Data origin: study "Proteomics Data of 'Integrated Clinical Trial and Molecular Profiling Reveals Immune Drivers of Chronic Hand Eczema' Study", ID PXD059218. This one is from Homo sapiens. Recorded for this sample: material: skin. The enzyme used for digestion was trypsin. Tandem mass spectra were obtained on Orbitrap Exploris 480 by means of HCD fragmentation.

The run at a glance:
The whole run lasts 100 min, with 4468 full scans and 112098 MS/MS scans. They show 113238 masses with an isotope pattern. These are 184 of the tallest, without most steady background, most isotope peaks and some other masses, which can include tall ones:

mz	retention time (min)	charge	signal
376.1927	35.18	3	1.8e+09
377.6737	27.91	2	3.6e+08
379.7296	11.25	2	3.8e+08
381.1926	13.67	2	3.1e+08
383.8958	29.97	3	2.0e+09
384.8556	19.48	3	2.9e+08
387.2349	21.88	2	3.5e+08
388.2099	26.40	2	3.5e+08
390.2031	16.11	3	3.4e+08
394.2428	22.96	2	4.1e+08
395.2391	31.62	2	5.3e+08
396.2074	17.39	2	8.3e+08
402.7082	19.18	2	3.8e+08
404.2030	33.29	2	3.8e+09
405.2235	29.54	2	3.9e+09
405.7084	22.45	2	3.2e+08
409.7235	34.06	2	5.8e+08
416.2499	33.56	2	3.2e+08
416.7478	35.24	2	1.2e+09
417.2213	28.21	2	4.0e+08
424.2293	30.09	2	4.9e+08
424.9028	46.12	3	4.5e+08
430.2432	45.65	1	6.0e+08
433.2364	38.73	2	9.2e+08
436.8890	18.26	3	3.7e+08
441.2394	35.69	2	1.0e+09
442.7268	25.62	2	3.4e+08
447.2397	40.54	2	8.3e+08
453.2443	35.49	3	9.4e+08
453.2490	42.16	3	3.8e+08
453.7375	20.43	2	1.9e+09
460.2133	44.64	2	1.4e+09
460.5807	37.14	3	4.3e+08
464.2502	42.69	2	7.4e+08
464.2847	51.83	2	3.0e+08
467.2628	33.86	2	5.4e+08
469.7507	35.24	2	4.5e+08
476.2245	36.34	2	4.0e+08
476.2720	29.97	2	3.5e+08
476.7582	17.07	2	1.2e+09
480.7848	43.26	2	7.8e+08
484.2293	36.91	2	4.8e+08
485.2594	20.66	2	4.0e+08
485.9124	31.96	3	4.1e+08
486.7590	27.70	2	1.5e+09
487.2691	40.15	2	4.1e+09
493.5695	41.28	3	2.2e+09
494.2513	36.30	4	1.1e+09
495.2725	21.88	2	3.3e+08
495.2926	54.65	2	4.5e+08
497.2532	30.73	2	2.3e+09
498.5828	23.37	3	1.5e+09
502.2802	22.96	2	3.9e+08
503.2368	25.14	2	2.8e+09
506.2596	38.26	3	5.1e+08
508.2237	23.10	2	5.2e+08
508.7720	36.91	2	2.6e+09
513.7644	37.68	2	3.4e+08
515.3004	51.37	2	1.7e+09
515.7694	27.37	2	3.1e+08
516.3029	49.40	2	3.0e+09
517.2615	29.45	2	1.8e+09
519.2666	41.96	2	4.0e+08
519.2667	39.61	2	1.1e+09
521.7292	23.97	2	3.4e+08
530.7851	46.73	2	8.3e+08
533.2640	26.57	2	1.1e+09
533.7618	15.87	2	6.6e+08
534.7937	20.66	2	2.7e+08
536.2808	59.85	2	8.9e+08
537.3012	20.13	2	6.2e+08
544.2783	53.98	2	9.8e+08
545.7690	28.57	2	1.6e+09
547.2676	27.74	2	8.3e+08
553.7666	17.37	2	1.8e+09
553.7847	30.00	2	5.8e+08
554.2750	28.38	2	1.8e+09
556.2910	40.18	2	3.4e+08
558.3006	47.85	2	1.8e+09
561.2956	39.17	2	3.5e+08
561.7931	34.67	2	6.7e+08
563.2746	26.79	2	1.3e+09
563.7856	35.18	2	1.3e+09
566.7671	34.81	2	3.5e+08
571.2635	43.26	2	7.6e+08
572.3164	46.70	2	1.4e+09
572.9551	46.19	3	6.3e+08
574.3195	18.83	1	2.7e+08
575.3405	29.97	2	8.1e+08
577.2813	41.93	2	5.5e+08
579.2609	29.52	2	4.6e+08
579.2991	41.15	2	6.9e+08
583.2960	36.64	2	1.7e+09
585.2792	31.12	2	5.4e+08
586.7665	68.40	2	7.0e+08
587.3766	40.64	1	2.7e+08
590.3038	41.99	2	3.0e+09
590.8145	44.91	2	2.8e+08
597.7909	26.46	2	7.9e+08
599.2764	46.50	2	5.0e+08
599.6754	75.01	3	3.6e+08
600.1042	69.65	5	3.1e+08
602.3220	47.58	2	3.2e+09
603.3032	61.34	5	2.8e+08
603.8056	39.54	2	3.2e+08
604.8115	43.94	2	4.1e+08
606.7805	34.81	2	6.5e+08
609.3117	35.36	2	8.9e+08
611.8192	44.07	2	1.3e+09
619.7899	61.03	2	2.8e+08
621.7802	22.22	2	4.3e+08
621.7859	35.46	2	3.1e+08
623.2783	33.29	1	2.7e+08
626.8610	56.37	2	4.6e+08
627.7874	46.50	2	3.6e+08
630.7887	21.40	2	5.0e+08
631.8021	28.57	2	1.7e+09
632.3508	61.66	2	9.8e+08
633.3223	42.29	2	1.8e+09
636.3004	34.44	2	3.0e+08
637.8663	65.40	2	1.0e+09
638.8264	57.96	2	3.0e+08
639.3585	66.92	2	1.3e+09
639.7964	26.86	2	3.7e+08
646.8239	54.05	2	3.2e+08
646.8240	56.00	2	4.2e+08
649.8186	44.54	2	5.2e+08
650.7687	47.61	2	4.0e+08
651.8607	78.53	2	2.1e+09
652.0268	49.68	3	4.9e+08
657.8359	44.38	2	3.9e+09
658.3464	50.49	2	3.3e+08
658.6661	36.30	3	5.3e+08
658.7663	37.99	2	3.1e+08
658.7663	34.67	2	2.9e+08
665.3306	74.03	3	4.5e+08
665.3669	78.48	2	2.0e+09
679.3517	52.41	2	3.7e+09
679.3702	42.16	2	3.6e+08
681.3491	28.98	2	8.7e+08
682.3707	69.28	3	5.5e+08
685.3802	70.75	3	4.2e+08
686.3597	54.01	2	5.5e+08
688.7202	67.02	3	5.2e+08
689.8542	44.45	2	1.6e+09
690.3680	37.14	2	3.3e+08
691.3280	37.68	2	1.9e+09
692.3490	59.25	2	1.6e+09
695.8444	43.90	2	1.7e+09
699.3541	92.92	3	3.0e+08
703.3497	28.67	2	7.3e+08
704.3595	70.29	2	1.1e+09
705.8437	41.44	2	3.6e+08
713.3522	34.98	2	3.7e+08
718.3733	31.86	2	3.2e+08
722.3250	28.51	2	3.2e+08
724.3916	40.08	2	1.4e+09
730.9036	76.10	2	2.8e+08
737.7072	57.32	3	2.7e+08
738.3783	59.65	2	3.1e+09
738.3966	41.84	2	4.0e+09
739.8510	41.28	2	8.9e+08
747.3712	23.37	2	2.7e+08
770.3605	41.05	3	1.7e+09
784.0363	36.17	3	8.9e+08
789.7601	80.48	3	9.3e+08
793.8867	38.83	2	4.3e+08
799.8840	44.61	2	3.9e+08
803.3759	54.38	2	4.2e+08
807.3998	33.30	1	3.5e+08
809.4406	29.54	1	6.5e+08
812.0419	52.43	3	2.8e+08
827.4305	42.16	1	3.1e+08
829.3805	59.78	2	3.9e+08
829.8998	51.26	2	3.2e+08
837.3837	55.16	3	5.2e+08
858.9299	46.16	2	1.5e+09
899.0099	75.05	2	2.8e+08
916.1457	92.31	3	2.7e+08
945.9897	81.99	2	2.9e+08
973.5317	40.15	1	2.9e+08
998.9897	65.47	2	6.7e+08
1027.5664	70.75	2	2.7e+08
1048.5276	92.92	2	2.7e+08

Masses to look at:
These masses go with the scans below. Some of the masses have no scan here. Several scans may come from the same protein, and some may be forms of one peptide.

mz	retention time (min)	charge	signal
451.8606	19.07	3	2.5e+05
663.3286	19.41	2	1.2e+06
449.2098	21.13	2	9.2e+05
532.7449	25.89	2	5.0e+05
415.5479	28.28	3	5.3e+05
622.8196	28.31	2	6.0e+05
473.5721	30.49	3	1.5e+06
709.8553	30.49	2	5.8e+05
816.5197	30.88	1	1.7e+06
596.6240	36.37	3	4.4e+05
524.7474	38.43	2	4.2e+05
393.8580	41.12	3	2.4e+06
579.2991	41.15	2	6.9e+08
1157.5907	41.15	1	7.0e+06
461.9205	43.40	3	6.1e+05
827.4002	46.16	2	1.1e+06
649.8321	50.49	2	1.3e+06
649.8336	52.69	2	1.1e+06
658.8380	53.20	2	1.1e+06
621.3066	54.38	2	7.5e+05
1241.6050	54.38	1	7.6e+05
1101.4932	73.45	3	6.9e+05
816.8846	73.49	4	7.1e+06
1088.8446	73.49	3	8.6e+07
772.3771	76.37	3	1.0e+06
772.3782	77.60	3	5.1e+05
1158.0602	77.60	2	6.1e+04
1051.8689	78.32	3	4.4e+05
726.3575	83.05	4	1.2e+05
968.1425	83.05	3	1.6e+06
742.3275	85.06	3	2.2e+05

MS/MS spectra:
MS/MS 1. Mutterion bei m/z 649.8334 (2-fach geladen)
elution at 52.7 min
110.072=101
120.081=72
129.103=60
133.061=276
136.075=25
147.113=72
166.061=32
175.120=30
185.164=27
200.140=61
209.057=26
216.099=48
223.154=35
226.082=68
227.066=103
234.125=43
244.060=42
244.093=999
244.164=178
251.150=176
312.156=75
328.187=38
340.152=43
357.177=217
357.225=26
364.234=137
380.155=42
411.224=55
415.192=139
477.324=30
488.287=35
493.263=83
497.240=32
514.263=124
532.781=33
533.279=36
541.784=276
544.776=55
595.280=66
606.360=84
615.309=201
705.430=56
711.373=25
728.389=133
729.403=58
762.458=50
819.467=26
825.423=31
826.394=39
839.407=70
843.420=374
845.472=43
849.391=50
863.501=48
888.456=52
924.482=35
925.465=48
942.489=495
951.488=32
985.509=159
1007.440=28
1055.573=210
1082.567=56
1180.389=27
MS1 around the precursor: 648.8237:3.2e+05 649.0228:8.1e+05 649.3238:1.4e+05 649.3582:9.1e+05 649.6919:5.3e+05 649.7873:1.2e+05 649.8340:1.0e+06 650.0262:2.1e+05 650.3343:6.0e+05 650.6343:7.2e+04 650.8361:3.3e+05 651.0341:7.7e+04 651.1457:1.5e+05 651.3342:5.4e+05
Shortlist:
1. DQIVDLTVGN[Ammonia-loss]NK | tentative, 40%
2. DQIVDLTVGNN[Ammonia-loss]K | speculative, 35%
Peak assignments under the best match: 147.113 -> y1 | 415.192 -> y4 | 514.263 -> y5 | 615.309 -> y6 | 728.389 -> y7 | 843.420 -> y8 | 942.489 -> y9 | 1055.573 -> y10 | 244.093 -> b2 | 357.177 -> b3 | 129.103 -> y1-H2O | 497.240 -> y5-NH3 | 711.373 -> y7-NH3 | 826.394 -> y8-NH3 | 925.465 -> y9-NH3 | 226.082 -> b2-H2O | 227.066 -> b2-NH3 | 340.152 -> b3-NH3 | 216.099 -> a2 | 328.187 -> internal-IVD

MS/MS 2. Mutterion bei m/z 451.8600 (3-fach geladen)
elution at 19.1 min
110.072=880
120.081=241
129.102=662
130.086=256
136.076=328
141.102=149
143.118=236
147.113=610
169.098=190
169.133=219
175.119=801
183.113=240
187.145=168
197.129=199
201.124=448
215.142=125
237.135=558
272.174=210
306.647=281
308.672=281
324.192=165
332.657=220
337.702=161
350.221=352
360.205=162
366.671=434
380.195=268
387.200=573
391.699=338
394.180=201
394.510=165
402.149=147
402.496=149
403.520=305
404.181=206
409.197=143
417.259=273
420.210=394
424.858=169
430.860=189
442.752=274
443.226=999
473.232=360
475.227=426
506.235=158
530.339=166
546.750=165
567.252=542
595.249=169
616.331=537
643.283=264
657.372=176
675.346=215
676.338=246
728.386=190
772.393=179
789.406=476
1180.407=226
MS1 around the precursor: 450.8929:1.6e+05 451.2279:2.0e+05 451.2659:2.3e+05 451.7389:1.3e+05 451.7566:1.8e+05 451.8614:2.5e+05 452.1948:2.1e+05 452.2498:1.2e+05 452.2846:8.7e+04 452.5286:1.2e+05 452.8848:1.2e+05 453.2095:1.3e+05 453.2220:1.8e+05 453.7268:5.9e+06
Shortlist:
1. M[Oxidation]NM[Oxidation]YGLHDGQR | firm, 99%
Peak assignments: 175.119 -> y1 | 475.227 -> y4 | 306.647 -> y5++ | 391.699 -> y7++ | 473.232 -> y8++ | 546.750 -> y9++ | 110.072 -> imm. H | 136.076 -> imm. Y

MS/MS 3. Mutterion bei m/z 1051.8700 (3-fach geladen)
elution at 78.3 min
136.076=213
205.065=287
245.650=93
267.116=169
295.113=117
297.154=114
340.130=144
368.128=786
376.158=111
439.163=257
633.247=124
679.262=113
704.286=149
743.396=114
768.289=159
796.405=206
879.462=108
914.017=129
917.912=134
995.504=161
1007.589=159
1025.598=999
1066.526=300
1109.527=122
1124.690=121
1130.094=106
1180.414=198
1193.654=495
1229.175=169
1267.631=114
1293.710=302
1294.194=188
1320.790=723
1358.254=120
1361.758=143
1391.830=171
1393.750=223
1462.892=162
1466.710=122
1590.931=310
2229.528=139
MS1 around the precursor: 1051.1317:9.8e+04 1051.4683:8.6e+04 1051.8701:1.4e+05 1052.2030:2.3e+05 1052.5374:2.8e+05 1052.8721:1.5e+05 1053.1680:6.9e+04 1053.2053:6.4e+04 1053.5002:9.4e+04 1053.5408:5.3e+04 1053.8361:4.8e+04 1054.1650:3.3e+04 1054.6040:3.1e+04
Shortlist:
1. M[Oxidation]GYAEEAPYDAIHVGAAAPVVPQALIDQLK | good, 90%
Peak assignments: 1025.598 -> y9 | 1320.790 -> y12 | 1391.830 -> y13 | 1590.931 -> y16 | 914.017 -> y18++ | 1193.654 -> y23++ | 1229.175 -> y24++ | 1293.710 -> y25++ | 1393.750 -> y27++ | 205.065 -> b2 | 368.128 -> b3 | 439.163 -> b4 | 768.289 -> b7 | 1007.589 -> y9-H2O | 704.286 -> b7-CH4SO | 340.130 -> a3 | 297.154 -> internal-PQA | 136.076 -> imm. Y

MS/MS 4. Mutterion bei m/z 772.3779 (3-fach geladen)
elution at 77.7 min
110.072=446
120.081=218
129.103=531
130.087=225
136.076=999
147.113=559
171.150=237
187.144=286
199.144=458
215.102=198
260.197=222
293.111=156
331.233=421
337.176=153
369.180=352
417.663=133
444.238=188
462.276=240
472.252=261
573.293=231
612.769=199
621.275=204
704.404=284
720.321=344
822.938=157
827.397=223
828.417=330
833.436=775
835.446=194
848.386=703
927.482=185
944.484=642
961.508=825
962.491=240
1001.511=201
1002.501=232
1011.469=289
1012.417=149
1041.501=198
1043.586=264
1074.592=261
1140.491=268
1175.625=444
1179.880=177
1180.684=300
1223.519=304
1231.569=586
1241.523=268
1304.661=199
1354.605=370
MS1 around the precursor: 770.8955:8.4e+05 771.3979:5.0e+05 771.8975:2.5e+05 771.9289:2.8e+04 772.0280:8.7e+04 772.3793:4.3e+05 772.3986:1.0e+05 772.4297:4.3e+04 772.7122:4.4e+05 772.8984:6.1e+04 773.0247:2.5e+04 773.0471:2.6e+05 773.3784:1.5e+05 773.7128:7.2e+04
Shortlist:
1. KSDLEM[Oxidation]QYETLQEELMALK | firm, 99%
Peak assignments: 147.113 -> y1 | 260.197 -> y2 | 331.233 -> y3 | 462.276 -> y4 | 704.404 -> y6 | 833.436 -> y7 | 961.508 -> y8 | 1074.592 -> y9 | 1175.625 -> y10 | 1304.661 -> y11 | 444.238 -> b4 | 573.293 -> b5 | 720.321 -> b6 | 848.386 -> b7 | 1140.491 -> b9 | 1241.523 -> b10 | 621.275 -> b10++ | 1354.605 -> b11 | 129.103 -> y1-H2O | 130.087 -> y1-NH3 | 944.484 -> y8-NH3 | 472.252 -> y8-H2O++ | 1041.501 -> y17-H2O++ | 1223.519 -> b10-H2O | 612.769 -> b10-NH3++ | 293.111 -> internal-YE | 136.076 -> imm. Y

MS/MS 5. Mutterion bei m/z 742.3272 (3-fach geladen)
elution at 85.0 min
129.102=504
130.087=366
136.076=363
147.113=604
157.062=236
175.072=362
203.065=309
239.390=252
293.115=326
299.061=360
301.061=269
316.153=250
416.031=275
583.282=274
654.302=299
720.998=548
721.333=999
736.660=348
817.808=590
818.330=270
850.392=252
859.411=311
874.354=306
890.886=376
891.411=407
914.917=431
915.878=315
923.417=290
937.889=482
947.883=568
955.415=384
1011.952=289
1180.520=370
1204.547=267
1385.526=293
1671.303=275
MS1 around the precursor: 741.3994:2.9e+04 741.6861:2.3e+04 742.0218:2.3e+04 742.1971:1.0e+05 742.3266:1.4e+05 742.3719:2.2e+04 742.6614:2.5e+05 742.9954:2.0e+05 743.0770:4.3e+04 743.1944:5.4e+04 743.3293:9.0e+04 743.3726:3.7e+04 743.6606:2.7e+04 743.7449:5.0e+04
Shortlist:
1. SDLEMQYETLQEELM[Oxidation]ALK and a calcium ion in place of two protons (+37.947 Da), position not fixed by the fragments | speculative, 20%
2. SDLEM[Oxidation]QYETLQEELMALK plus a calcium ion in place of two protons (+37.947 Da), site not determined | speculative, 15%
Peak assignments under the best match: 147.113 -> y1 | 890.886 -> y14++ | 955.415 -> y15++ | 1011.952 -> y16++ | 203.065 -> b2 | 316.153 -> b3 | 129.102 -> y1-H2O | 130.087 -> y1-NH3 | 923.417 -> y15-CH4SO++ | 175.072 -> a2 | 736.660 -> p-NH3+++ | 136.076 -> imm. Y

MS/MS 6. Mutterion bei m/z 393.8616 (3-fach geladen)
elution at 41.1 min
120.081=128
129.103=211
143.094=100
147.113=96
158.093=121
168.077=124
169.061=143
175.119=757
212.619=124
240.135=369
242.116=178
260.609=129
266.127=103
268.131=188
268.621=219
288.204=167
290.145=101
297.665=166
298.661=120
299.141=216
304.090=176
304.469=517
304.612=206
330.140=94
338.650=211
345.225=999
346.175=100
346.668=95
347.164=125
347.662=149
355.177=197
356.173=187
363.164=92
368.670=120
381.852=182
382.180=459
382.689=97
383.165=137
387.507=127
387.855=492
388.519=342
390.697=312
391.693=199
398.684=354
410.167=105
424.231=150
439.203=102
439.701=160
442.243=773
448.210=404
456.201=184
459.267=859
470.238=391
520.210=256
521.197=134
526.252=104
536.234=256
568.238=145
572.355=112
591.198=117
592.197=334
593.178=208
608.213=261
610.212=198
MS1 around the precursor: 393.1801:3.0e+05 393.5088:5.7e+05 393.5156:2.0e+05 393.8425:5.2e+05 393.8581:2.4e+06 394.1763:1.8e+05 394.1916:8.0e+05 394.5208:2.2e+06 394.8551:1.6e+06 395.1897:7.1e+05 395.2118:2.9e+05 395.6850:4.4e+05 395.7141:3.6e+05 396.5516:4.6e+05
Shortlist:
1. QGVDADINGLR, carrying a sodium ion in place of a proton (+21.982 Da) at an undetermined site | good, 90%
Peak assignments: 175.119 -> y1 | 288.204 -> y2 | 345.225 -> y3 | 459.267 -> y4 | 572.355 -> y5 | 355.177 -> y6++ | 390.697 -> y7++ | 448.210 -> y8++ | 526.252 -> y10++ | 442.243 -> y4-NH3 | 346.175 -> y6-H2O++ | 346.668 -> y6-NH3++ | 439.203 -> y8-H2O++ | 439.701 -> y8-NH3++ | 168.077 -> b2-H2O | 169.061 -> b2-NH3 | 268.131 -> b3-NH3 | 382.180 -> b4-H2O | 591.198 -> b6-NH3 | 158.093 -> a2 | 387.855 -> p-H2O+++

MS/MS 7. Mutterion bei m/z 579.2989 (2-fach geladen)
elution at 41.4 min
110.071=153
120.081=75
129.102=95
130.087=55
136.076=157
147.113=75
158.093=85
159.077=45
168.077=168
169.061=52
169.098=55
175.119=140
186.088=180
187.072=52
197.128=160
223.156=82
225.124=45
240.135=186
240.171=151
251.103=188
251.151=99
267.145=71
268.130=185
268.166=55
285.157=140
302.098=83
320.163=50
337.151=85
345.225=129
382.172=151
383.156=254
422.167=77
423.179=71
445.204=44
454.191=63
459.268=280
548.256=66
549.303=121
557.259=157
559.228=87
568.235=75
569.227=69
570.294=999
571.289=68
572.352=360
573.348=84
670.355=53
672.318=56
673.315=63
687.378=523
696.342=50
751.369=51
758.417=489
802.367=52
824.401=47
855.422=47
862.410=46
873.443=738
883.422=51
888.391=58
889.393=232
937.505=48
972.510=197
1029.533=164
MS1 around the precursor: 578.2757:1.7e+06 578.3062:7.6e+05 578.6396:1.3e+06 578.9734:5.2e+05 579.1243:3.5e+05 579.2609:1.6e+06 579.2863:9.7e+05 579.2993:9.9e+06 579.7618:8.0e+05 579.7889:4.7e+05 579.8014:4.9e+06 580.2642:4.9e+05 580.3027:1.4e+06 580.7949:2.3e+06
Against scan 6, this peptide measures about 21.98 Da lighter. The peaks in common include scan 6's y1, y3, y4 and y5.
Shortlist:
1. QGVDADINGLR | firm, 99%
Peak assignments: 175.119 -> y1 | 345.225 -> y3 | 459.268 -> y4 | 572.352 -> y5 | 687.378 -> y6 | 758.417 -> y7 | 873.443 -> y8 | 972.510 -> y9 | 1029.533 -> y10 | 186.088 -> b2 | 285.157 -> b3 | 670.355 -> y6-NH3 | 168.077 -> b2-H2O | 169.061 -> b2-NH3 | 267.145 -> b3-H2O | 268.130 -> b3-NH3 | 382.172 -> b4-H2O | 383.156 -> b4-NH3 | 454.191 -> b5-NH3 | 568.235 -> b6-H2O | 158.093 -> a2 | 570.294 -> p-H2O++ | 159.077 -> internal-DA-CO | 187.072 -> internal-DA | 302.098 -> internal-DAD

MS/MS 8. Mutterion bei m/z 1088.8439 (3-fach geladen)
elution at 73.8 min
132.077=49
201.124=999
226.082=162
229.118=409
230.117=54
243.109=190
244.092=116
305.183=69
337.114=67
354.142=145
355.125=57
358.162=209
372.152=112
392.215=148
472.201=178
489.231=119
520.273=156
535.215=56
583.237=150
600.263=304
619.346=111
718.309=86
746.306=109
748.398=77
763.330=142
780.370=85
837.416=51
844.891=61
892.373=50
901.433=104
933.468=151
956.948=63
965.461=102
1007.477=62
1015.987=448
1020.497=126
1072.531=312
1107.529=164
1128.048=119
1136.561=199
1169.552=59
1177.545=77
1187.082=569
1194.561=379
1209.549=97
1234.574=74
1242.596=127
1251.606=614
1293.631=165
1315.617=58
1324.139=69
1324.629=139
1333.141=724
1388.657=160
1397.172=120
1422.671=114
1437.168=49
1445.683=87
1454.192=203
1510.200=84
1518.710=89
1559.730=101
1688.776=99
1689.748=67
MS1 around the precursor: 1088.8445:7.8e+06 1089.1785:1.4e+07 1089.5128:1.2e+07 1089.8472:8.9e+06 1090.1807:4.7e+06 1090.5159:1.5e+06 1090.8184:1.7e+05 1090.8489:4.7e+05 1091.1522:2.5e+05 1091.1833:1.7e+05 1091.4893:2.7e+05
Shortlist:
1. DIENQYETQITQIEHEVSSSGQEVQSSAK | firm, 99%
Peak assignments: 305.183 -> y3 | 392.215 -> y4 | 520.273 -> y5 | 619.346 -> y6 | 933.468 -> y9 | 1020.497 -> y10 | 1107.529 -> y11 | 1194.561 -> y12 | 1293.631 -> y13 | 1422.671 -> y14 | 1559.730 -> y15 | 780.370 -> y15++ | 1688.776 -> y16 | 844.891 -> y16++ | 901.433 -> y17++ | 965.461 -> y18++ | 1015.987 -> y19++ | 1072.531 -> y20++ | 1136.561 -> y21++ | 1187.082 -> y22++ | 1251.606 -> y23++ | 1333.141 -> y24++ | 1397.172 -> y25++ | 1454.192 -> y26++ | 1518.710 -> y27++ | 229.118 -> b2 | 358.162 -> b3 | 472.201 -> b4 | 600.263 -> b5 | 763.330 -> b6 | 892.373 -> b7 | 1234.574 -> b10 | 1437.168 -> b25++ | 1177.545 -> y12-NH3 | 956.948 -> y18-NH3++ | 1007.477 -> y19-NH3++ | 1128.048 -> y21-NH3++ | 1242.596 -> y23-H2O++ | 1324.139 -> y24-H2O++ | 1324.629 -> y24-NH3++ | 1388.657 -> y25-NH3++ | 1445.683 -> y26-NH3++ | 1510.200 -> y27-NH3++ | 583.237 -> b5-NH3 | 746.306 -> b6-NH3 | 201.124 -> a2 | 226.082 -> internal-EN-H2O | 243.109 -> internal-NQ | 244.092 -> internal-EN | 354.142 -> internal-ENQ-H2O | 372.152 -> internal-ENQ | 535.215 -> internal-ENQY

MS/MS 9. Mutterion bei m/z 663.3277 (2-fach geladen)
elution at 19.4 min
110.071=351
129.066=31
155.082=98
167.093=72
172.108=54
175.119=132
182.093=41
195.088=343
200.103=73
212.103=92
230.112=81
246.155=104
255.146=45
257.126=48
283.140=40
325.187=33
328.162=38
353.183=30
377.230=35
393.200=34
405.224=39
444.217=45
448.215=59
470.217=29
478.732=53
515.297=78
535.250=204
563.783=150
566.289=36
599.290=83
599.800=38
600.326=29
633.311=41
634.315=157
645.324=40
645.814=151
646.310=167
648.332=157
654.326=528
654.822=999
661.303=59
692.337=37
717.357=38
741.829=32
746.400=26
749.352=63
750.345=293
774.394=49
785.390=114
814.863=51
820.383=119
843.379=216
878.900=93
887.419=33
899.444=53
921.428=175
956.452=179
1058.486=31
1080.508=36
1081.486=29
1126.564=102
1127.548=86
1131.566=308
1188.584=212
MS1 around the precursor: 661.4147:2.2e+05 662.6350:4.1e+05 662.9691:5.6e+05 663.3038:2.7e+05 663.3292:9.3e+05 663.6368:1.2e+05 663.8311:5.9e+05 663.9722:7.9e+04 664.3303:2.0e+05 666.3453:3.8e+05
Shortlist:
1. HGPLTADGTTEAR | good, 90%
Peak assignments: 175.119 -> y1 | 246.155 -> y2 | 634.315 -> y6 | 820.383 -> y8 | 921.428 -> y9 | 1131.566 -> y11 | 566.289 -> y11++ | 1188.584 -> y12 | 195.088 -> b2 | 405.224 -> b4 | 692.337 -> b7 | 749.352 -> b8 | 1080.508 -> b11 | 167.093 -> a2 | 377.230 -> a4 | 654.326 -> p-H2O++ | 155.082 -> internal-GP | 110.071 -> imm. H
Probably mixed in: QAGLGNHLSGSER, 2+, precursor 663.33. Ions: 200.103 -> b2 | 257.126 -> b3 | 448.215 -> y4 | 535.250 -> y5 | 648.332 -> y6 | 785.390 -> y7 | 956.452 -> y9 | 1126.564 -> y11

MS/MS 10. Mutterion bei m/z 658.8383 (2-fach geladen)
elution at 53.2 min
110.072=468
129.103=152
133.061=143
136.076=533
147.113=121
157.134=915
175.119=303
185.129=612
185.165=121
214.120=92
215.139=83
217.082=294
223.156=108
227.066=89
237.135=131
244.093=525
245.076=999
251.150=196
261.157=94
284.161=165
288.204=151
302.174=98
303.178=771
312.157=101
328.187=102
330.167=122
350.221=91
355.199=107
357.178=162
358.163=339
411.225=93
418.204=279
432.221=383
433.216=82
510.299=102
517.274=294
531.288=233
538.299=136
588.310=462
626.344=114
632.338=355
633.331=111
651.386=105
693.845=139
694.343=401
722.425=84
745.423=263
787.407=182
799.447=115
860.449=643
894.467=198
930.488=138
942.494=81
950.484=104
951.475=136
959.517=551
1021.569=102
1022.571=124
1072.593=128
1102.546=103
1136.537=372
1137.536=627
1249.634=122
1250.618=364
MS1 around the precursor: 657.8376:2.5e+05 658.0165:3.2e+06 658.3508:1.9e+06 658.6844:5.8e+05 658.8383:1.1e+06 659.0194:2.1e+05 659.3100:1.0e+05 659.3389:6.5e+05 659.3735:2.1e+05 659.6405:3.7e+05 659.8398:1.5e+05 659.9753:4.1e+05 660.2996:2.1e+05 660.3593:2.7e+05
Shortlist:
1. DQ[Deamidated]IVDLTVGNNK | good, 95%
Peak assignments: 147.113 -> y1 | 261.157 -> y2 | 432.221 -> y4 | 531.288 -> y5 | 632.338 -> y6 | 745.423 -> y7 | 860.449 -> y8 | 959.517 -> y9 | 1072.593 -> y10 | 245.076 -> b2 | 358.163 -> b3 | 129.103 -> y1-H2O | 227.066 -> b2-H2O | 217.082 -> a2 | 330.167 -> a3 | 328.187 -> internal-IVD

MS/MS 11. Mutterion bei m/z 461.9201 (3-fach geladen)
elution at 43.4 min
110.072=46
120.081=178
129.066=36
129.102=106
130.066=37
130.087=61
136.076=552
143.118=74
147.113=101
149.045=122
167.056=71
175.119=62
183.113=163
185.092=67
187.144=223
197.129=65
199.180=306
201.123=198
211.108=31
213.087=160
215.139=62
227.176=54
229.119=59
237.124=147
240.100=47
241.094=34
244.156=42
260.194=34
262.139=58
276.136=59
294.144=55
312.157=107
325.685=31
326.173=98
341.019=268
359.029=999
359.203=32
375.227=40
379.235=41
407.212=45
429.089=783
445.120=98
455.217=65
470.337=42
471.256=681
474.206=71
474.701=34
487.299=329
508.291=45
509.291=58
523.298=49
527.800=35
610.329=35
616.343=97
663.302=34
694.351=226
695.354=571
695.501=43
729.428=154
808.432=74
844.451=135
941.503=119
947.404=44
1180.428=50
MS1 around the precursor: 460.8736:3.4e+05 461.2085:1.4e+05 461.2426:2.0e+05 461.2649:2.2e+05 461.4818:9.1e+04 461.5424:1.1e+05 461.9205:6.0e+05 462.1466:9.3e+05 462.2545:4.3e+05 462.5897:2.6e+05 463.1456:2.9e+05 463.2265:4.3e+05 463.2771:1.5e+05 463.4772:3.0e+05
Shortlist:
1. EVTIPDLEPSRK | firm, 99%
Peak assignments: 147.113 -> y1 | 487.299 -> y4 | 244.156 -> y4++ | 616.343 -> y5 | 729.428 -> y6 | 844.451 -> y7 | 941.503 -> y8 | 471.256 -> y8++ | 527.800 -> y9++ | 229.119 -> b2 | 129.102 -> y1-H2O | 130.087 -> y1-NH3 | 211.108 -> b2-H2O | 312.157 -> b3-H2O | 201.123 -> a2 | 326.173 -> internal-IPD | 455.217 -> internal-PDLE

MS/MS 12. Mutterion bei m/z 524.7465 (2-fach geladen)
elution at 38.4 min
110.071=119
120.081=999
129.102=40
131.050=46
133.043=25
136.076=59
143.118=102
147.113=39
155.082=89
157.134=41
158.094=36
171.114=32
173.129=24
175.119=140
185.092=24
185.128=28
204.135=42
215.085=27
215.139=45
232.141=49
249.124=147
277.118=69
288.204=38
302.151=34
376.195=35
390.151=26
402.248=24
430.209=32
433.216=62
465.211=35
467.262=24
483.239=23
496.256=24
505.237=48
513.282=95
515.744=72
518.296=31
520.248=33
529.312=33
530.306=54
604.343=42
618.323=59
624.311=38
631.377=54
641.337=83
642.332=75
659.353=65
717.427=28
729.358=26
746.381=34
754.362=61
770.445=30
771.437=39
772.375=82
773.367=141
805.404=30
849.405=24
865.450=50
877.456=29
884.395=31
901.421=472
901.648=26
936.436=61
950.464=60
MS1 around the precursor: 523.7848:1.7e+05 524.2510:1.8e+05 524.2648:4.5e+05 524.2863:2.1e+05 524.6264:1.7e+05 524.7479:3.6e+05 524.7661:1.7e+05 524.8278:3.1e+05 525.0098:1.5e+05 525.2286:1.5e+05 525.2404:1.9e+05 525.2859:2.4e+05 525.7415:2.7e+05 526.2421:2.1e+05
Shortlist:
1. FEME[Dehydrated]QNLR | good, 85%
Peak assignments: 175.119 -> y1 | 288.204 -> y2 | 402.248 -> y3 | 530.306 -> y4 | 641.337 -> y5 | 772.375 -> y6 | 901.421 -> y7 | 277.118 -> b2 | 158.094 -> y1-NH3 | 513.282 -> y4-NH3 | 624.311 -> y5-NH3 | 754.362 -> y6-H2O | 884.395 -> y7-NH3 | 390.151 -> b3-H2O | 249.124 -> a2 | 515.744 -> p-H2O++ | 120.081 -> imm. F

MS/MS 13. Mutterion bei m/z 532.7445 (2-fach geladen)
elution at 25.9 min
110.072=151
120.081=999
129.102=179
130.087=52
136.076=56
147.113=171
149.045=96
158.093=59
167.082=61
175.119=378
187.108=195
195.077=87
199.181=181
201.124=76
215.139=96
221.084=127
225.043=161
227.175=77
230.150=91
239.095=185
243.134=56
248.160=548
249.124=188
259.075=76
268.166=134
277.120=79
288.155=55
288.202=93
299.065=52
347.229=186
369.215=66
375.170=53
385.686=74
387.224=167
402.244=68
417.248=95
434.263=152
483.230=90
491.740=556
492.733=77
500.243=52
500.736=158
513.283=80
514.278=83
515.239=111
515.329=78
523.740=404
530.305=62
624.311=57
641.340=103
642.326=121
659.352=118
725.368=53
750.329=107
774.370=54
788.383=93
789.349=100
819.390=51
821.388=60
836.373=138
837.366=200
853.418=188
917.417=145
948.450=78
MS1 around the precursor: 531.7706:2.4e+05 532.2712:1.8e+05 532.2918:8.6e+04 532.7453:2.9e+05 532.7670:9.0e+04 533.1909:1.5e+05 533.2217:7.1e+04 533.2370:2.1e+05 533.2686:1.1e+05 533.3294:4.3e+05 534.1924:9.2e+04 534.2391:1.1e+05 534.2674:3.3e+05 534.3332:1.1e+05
Against scan 12, the neutral mass is about 16.00 Da heavier. Shared peaks include scan 12's b2, y1, y2, y3, y4 and y5. Shifted by that mass: scan 12's y6 to 788.383, y7 to 917.417.
Shortlist:
1. FEM[Oxidation]E[Dehydrated]QNLR | good, 85%
Peak assignments: 175.119 -> y1 | 288.202 -> y2 | 402.244 -> y3 | 530.305 -> y4 | 641.340 -> y5 | 788.383 -> y6 | 917.417 -> y7 | 277.120 -> b2 | 158.093 -> y1-NH3 | 513.283 -> y4-NH3 | 624.311 -> y5-NH3 | 385.686 -> y6-H2O++ | 853.418 -> y7-CH4SO | 249.124 -> a2 | 523.740 -> p-H2O++ | 120.081 -> imm. F

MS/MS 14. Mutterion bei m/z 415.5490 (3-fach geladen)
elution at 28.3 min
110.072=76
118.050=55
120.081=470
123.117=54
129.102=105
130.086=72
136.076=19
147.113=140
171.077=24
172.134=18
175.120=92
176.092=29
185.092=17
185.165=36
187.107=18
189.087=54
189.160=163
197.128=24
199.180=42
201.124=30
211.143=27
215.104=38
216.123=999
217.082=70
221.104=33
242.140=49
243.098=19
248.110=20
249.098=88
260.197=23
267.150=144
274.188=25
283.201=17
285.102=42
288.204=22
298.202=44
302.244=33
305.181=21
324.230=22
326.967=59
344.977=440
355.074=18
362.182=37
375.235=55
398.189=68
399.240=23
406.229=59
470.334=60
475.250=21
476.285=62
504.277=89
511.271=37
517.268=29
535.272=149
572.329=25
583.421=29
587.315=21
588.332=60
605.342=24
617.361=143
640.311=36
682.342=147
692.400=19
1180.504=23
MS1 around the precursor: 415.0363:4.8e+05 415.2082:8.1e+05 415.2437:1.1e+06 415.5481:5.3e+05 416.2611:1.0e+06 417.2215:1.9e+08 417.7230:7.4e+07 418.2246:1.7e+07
Shortlist:
1. M[Oxidation]HLLEETTVR | good, 90%
Peak assignments: 175.120 -> y1 | 274.188 -> y2 | 375.235 -> y3 | 476.285 -> y4 | 285.102 -> b2 | 398.189 -> b3 | 511.271 -> b4 | 640.311 -> b5 | 587.315 -> y5-H2O | 221.104 -> b2-CH4SO | 110.072 -> imm. H

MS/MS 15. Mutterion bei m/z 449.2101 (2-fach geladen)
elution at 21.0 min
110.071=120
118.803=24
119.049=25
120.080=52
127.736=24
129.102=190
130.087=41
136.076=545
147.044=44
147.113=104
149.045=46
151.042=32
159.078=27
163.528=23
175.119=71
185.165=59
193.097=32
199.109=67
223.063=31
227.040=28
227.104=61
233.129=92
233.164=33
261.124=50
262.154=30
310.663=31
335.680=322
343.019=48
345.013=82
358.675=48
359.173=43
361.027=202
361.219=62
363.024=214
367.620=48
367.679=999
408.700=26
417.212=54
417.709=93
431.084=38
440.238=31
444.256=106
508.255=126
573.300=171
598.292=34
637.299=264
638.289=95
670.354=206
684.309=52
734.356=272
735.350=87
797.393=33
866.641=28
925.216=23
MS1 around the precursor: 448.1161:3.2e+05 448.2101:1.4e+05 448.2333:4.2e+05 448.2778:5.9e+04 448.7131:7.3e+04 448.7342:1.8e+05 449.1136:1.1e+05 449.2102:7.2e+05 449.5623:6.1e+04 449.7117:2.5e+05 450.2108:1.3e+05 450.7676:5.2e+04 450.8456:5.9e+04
Shortlist:
1. YPEM[Oxidation]VSR | firm, 99%
Peak assignments: 175.119 -> y1 | 262.154 -> y2 | 361.219 -> y3 | 508.255 -> y4 | 637.299 -> y5 | 734.356 -> y6 | 367.679 -> y6++ | 261.124 -> b2 | 444.256 -> y4-CH4SO | 573.300 -> y5-CH4SO | 670.354 -> y6-CH4SO | 335.680 -> y6-CH4SO++ | 358.675 -> y6-H2O++ | 233.129 -> a2 | 417.212 -> p-CH4SO++ | 199.109 -> internal-PE-CO | 227.104 -> internal-PE | 136.076 -> imm. Y

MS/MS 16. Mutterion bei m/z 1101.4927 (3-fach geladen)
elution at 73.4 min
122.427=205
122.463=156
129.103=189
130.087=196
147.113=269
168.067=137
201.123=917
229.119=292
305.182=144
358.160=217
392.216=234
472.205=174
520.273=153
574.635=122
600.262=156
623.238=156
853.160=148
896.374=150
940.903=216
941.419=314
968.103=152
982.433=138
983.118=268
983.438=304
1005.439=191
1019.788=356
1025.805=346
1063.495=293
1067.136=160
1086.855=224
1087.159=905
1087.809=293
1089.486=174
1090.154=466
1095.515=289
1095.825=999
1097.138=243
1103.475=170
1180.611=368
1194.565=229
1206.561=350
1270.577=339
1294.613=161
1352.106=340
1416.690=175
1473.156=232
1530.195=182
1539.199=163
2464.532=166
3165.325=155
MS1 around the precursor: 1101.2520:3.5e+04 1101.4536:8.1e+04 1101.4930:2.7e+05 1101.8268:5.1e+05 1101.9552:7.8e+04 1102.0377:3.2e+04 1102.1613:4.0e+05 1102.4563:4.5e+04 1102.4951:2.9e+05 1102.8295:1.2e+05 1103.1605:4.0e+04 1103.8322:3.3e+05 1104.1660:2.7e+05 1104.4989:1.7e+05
Shortlist:
1. DIENQYETQITQIEHEVSSSGQEVQSSAK with a calcium ion in place of two protons (+37.947 Da) (unlocalised) | tentative, 40%
Peak assignments: 147.113 -> y1 | 305.182 -> y3 | 392.216 -> y4 | 520.273 -> y5 | 1194.565 -> y12 | 1270.577 -> y23++ | 1352.106 -> y24++ | 1473.156 -> y26++ | 229.119 -> b2 | 358.160 -> b3 | 472.205 -> b4 | 600.262 -> b5 | 940.903 -> b15++ | 129.103 -> y1-H2O | 130.087 -> y1-NH3 | 201.123 -> a2 | 1095.825 -> p-NH3+++

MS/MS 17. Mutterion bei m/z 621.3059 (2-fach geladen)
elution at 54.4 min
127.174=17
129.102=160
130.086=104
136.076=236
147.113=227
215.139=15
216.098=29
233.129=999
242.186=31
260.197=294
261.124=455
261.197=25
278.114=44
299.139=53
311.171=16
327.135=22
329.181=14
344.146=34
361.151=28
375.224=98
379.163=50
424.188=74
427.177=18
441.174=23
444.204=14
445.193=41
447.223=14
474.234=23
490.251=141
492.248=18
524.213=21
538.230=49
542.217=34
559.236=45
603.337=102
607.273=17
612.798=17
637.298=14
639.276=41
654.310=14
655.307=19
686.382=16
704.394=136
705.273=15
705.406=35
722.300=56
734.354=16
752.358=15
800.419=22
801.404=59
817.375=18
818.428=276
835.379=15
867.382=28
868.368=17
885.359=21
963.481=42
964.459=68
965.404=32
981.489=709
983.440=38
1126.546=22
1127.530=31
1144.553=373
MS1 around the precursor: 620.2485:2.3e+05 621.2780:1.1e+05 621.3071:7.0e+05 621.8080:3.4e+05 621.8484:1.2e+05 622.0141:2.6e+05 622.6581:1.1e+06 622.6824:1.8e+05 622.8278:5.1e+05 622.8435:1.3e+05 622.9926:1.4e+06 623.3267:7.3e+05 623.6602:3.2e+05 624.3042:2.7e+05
Shortlist:
1. PYYNTIDDLK | firm, 99%
Peak assignments: 147.113 -> y1 | 260.197 -> y2 | 375.224 -> y3 | 490.251 -> y4 | 603.337 -> y5 | 818.428 -> y7 | 981.489 -> y8 | 1144.553 -> y9 | 261.124 -> b2 | 424.188 -> b3 | 538.230 -> b4 | 639.276 -> b5 | 752.358 -> b6 | 867.382 -> b7 | 129.102 -> y1-H2O | 130.086 -> y1-NH3 | 242.186 -> y2-H2O | 800.419 -> y7-H2O | 801.404 -> y7-NH3 | 963.481 -> y8-H2O | 964.459 -> y8-NH3 | 1126.546 -> y9-H2O | 1127.530 -> y9-NH3 | 734.354 -> b6-H2O | 233.129 -> a2 | 612.798 -> p-NH3++ | 215.139 -> internal-TI | 216.098 -> internal-NT | 278.114 -> internal-YN | 299.139 -> internal-YY-CO | 311.171 -> internal-NTI-H2O | 327.135 -> internal-YY | 329.181 -> internal-NTI | 344.146 -> internal-IDD | 361.151 -> internal-YNT-H2O | 379.163 -> internal-YNT | 441.174 -> internal-YYN | 445.193 -> internal-TIDD | 492.248 -> internal-YNTI | 136.076 -> imm. Y

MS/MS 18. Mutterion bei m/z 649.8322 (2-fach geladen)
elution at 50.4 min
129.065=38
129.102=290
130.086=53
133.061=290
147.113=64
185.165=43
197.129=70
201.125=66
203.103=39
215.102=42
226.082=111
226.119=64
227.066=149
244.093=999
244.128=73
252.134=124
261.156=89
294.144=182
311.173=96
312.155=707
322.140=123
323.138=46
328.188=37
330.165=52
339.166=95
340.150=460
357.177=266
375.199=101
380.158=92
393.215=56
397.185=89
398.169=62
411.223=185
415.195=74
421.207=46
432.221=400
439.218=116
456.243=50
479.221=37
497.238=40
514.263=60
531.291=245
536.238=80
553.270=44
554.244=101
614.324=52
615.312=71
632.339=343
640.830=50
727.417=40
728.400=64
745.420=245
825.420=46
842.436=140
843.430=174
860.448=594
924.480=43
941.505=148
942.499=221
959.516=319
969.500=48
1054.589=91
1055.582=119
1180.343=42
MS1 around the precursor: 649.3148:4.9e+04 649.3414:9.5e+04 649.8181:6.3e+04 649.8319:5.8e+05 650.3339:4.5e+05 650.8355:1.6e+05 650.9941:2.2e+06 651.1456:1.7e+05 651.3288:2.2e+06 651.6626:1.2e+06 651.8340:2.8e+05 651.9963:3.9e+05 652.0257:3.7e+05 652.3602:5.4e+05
Shortlist: none found

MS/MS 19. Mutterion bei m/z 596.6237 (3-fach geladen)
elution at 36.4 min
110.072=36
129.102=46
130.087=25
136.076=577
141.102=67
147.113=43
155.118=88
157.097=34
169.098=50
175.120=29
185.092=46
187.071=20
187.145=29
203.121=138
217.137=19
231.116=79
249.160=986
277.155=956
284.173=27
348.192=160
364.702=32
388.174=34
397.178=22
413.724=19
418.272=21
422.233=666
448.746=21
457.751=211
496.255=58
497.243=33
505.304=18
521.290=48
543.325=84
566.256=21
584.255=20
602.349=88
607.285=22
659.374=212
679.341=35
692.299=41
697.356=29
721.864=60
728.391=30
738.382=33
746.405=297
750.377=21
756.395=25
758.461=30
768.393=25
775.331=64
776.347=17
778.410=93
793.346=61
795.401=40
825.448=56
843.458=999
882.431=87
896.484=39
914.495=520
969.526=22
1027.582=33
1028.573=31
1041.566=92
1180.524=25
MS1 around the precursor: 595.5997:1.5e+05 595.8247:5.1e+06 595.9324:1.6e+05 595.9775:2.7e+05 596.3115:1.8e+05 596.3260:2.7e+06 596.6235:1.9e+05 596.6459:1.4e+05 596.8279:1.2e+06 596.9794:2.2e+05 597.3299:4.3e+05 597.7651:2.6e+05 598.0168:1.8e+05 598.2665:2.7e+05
Shortlist:
1. PGHEDGVTISGLEPDHK | good, 90%
Peak assignments: 147.113 -> y1 | 284.173 -> y2 | 496.255 -> y4 | 738.382 -> y6 | 795.401 -> y7 | 882.431 -> y8 | 692.299 -> b7 | 793.346 -> b8 | 397.178 -> b8++ | 497.243 -> b10++ | 129.102 -> y1-H2O | 130.087 -> y1-NH3 | 607.285 -> y5-H2O | 775.331 -> b8-H2O | 388.174 -> b8-H2O++ | 110.072 -> imm. H

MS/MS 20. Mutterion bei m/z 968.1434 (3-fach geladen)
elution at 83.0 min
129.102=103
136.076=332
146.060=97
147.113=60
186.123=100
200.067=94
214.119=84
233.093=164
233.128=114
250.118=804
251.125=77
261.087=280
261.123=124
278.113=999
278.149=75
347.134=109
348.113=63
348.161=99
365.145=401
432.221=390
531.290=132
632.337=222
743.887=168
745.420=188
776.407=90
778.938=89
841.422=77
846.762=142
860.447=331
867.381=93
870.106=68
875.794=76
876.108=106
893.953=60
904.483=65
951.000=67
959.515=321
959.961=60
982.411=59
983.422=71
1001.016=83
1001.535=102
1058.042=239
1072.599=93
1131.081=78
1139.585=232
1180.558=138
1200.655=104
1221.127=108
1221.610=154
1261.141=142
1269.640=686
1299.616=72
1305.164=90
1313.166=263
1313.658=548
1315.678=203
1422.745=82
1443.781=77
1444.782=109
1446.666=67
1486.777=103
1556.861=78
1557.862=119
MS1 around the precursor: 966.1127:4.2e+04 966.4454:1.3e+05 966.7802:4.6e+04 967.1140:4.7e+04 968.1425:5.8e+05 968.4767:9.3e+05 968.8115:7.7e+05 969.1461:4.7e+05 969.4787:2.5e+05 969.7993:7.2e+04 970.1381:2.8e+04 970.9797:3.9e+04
Relative to scan 10, the neutral mass is about 1585.75 Da heavier. Recurring here: that scan's y1, y4, y5, y6, y7, y8, y9 and y10.
Shortlist:
1. NYSPYYNTIDDLKDQIVDLTVGNNK | firm, 99%
Peak assignments: 147.113 -> y1 | 432.221 -> y4 | 531.290 -> y5 | 632.337 -> y6 | 745.420 -> y7 | 860.447 -> y8 | 959.515 -> y9 | 1072.599 -> y10 | 1200.655 -> y11 | 1315.678 -> y12 | 1443.781 -> y13 | 1556.861 -> y14 | 778.938 -> y14++ | 893.953 -> y16++ | 1001.016 -> y18++ | 1058.042 -> y19++ | 1139.585 -> y20++ | 1221.127 -> y21++ | 1269.640 -> y22++ | 846.762 -> y22+++ | 1313.166 -> y23++ | 278.113 -> b2 | 365.145 -> b3 | 129.102 -> y1-H2O | 1131.081 -> y20-NH3++ | 1261.141 -> y22-NH3++ | 261.087 -> b2-NH3 | 347.134 -> b3-H2O | 348.113 -> b3-NH3 | 250.118 -> a2 | 233.128 -> internal-PY-CO | 261.123 -> internal-PY | 136.076 -> imm. Y | 1313.658 -> y23++ isotope | 1444.782 -> y13 isotope | 1557.862 -> y14 isotope

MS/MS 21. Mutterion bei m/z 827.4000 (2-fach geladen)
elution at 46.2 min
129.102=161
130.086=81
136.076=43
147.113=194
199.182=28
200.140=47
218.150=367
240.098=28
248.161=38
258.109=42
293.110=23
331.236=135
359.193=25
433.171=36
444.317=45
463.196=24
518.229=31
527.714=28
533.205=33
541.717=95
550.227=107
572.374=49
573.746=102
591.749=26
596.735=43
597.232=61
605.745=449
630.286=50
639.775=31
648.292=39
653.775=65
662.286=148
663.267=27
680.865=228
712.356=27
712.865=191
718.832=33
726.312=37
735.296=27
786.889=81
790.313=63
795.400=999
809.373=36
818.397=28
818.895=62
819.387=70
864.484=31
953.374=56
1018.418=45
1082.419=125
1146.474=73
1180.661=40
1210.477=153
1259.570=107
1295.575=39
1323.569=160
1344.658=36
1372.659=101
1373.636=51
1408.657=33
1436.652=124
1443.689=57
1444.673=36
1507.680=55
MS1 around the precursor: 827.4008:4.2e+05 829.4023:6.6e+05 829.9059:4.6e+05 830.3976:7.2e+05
Shortlist:
1. NDM[Oxidation]RQEYEQLIAK | firm, 99%
Peak assignments: 147.113 -> y1 | 218.150 -> y2 | 331.236 -> y3 | 444.317 -> y4 | 572.374 -> y5 | 864.484 -> y7 | 712.865 -> y11++ | 533.205 -> b4 | 790.313 -> b6 | 953.374 -> b7 | 1082.419 -> b8 | 541.717 -> b8++ | 1210.477 -> b9 | 605.745 -> b9++ | 1323.569 -> b10 | 662.286 -> b10++ | 1436.652 -> b11 | 718.832 -> b11++ | 1507.680 -> b12 | 129.102 -> y1-H2O | 130.086 -> y1-NH3 | 200.140 -> y2-H2O | 680.865 -> y11-CH4SO++ | 1018.418 -> b8-CH4SO | 596.735 -> b9-H2O++ | 597.232 -> b9-NH3++ | 1259.570 -> b10-CH4SO | 653.775 -> b10-NH3++ | 1372.659 -> b11-CH4SO | 1443.689 -> b12-CH4SO | 1295.575 -> a10 | 1408.657 -> a11 | 795.400 -> p-CH4SO++ | 818.397 -> p-H2O++ | 818.895 -> p-NH3++ | 240.098 -> internal-QE-H2O | 258.109 -> internal-QE | 136.076 -> imm. Y

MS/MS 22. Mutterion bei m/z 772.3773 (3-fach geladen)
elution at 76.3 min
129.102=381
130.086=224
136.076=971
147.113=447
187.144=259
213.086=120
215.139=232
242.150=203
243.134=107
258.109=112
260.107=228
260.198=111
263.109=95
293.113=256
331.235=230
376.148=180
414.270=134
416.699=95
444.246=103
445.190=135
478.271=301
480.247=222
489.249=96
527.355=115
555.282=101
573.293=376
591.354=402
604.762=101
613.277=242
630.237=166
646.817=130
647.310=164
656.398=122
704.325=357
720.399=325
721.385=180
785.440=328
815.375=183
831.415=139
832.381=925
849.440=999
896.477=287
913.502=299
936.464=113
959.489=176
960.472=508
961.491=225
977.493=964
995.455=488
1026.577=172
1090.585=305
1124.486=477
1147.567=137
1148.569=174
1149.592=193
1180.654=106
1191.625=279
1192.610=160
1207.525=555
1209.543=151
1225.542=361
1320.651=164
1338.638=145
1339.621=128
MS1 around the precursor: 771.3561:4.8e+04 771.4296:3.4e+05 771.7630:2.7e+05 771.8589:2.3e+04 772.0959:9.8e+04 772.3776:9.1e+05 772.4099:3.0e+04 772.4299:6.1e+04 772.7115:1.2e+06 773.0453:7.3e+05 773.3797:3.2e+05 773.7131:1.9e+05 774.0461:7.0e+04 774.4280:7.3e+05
Same precursor as scan 4. A modification may sit on another residue here, which would move the fragments between the two sites. Recurring here: that scan's b4, b5, y1, y2 and y3.
Shortlist:
1. KSDLEMQYETLQEELM[Oxidation]ALK | firm, 99%
Peak assignments: 147.113 -> y1 | 260.198 -> y2 | 331.235 -> y3 | 478.271 -> y4 | 591.354 -> y5 | 720.399 -> y6 | 849.440 -> y7 | 977.493 -> y8 | 489.249 -> y8++ | 1090.585 -> y9 | 1191.625 -> y10 | 1320.651 -> y11 | 444.246 -> b4 | 573.293 -> b5 | 704.325 -> b6 | 832.381 -> b7 | 416.699 -> b7++ | 995.455 -> b8 | 1124.486 -> b9 | 1225.542 -> b10 | 613.277 -> b10++ | 1338.638 -> b11 | 129.102 -> y1-H2O | 130.086 -> y1-NH3 | 414.270 -> y4-CH4SO | 527.355 -> y5-CH4SO | 656.398 -> y6-CH4SO | 785.440 -> y7-CH4SO | 831.415 -> y7-H2O | 913.502 -> y8-CH4SO | 959.489 -> y8-H2O | 960.472 -> y8-NH3 | 480.247 -> y8-H2O++ | 555.282 -> b5-H2O | 815.375 -> b7-NH3 | 1207.525 -> b10-H2O | 604.762 -> b10-NH3++ | 187.144 -> internal-TL-CO | 215.139 -> internal-TL | 242.150 -> internal-LQ | 243.134 -> internal-LE | 258.109 -> internal-QE | 260.107 -> internal-MQ | 293.113 -> internal-YE | 136.076 -> imm. Y

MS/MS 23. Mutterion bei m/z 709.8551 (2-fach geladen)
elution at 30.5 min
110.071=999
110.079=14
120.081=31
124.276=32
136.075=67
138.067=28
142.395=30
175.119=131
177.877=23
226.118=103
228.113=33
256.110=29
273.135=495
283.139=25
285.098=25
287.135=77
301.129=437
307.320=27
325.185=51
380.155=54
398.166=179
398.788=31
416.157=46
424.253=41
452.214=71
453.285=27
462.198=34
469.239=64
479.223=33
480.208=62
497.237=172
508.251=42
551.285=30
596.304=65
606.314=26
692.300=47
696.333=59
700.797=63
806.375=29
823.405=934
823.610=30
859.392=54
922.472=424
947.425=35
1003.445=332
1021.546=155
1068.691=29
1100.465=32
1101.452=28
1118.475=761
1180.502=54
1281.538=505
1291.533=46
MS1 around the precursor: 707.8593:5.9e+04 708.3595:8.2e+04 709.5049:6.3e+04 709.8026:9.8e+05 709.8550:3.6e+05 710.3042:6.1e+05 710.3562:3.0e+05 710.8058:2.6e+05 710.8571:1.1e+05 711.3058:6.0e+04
Shortlist:
1. DGPQVVPVEGHER | good, 90%
Peak assignments: 175.119 -> y1 | 823.405 -> y7 | 922.472 -> y8 | 1021.546 -> y9 | 398.166 -> b4 | 497.237 -> b5 | 596.304 -> b6 | 287.135 -> y2-NH3 | 806.375 -> y7-NH3 | 380.155 -> b4-H2O | 479.223 -> b5-H2O | 480.208 -> b5-NH3 | 469.239 -> a5 | 226.118 -> internal-PQ | 283.139 -> internal-GPQ | 325.185 -> internal-PQV | 424.253 -> internal-PQVV | 110.071 -> imm. H
Probably mixed in: HYDGSYSTFGER, 2+, precursor 709.80. Ions: 301.129 -> b2 | 416.157 -> b3 | 508.251 -> y4 | 696.333 -> y6 | 859.392 -> y7 | 1003.445 -> y9 | 1118.475 -> y10 | 1281.538 -> y11

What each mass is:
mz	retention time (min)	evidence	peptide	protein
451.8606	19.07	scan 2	M[Oxidation]NM[Oxidation]YGLHDGQR	TNXB
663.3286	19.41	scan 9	HGPLTADGTTEAR	TNXB
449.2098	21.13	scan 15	YPEM[Oxidation]VSR	CPA3
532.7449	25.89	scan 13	FEM[Oxidation]E[Dehydrated]QNLR	KRT9 (or a close relative)
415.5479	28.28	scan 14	M[Oxidation]HLLEETTVR	TNXB
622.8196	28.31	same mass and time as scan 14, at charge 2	M[Oxidation]HLLEETTVR	TNXB
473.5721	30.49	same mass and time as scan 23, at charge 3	DGPQVVPVEGHER	TNXB
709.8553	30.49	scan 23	DGPQVVPVEGHER	TNXB
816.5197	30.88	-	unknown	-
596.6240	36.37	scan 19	PGHEDGVTISGLEPDHK	TNXB
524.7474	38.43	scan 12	FEME[Dehydrated]QNLR	KRT9 (or a close relative)
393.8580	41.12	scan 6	QGVDADINGLR with a sodium ion in place of a proton (+21.982 Da) (unlocalised)	KRT9 (or a close relative)
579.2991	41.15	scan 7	QGVDADINGLR	KRT9 (or a close relative)
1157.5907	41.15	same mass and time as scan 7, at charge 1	QGVDADINGLR	KRT9 (or a close relative)
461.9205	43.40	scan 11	EVTIPDLEPSRK	TNXB
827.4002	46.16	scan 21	NDM[Oxidation]RQEYEQLIAK	KRT9 (or a close relative)
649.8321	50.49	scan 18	unknown	-
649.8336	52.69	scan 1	DQIVDLTVGN[Ammonia-loss]NK (only a guess)	KRT9 (or a close relative), if the peptide is right
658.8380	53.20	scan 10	DQ[Deamidated]IVDLTVGNNK	KRT9 (or a close relative)
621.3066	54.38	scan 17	PYYNTIDDLK	KRT9 (or a close relative)
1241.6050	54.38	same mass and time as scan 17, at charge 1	PYYNTIDDLK	KRT9 (or a close relative)
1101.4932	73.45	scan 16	DIENQYETQITQIEHEVSSSGQEVQSSAK plus a calcium ion in place of two protons (+37.947 Da), site not determined (only a guess)	KRT9 (or a close relative), if the peptide is right
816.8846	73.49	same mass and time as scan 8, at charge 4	DIENQYETQITQIEHEVSSSGQEVQSSAK	KRT9 (or a close relative)
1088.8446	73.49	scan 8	DIENQYETQITQIEHEVSSSGQEVQSSAK	KRT9 (or a close relative)
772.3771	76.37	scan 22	KSDLEMQYETLQEELM[Oxidation]ALK	KRT9 (or a close relative)
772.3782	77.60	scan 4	KSDLEM[Oxidation]QYETLQEELMALK	KRT9 (or a close relative)
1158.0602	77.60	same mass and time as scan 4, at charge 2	KSDLEM[Oxidation]QYETLQEELMALK	KRT9 (or a close relative)
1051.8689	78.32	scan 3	M[Oxidation]GYAEEAPYDAIHVGAAAPVVPQALIDQLK	PCMT1
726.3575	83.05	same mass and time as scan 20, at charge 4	NYSPYYNTIDDLKDQIVDLTVGNNK	KRT9 (or a close relative)
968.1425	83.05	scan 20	NYSPYYNTIDDLKDQIVDLTVGNNK	KRT9 (or a close relative)
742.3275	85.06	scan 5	SDLEMQYETLQEELM[Oxidation]ALK + a calcium ion in place of two protons (+37.947 Da) (site open) (only a guess)	KRT9 (or a close relative), if the peptide is right

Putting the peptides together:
- Scans 2, 9, 11, 14, 19 and 23: 6 peptides of Tenascin-X (TNXB, P22105). These scans cover residues 757-766, 1540-1550, 1629-1640, 1712-1724, 1750-1762 and 2241-2257 of its 4244 residues.
- Scans 4, 6, 7, 8, 10, 12, 13, 17, 20, 21 and 22: 8 peptides of Keratin, type I cytoskeletal 9 (KRT9, P35527). These scans cover residues 200-224, 243-261, 271-289, 324-336 and 340-368 of its 623 residues. Scans 1, 5 and 16 may belong here too.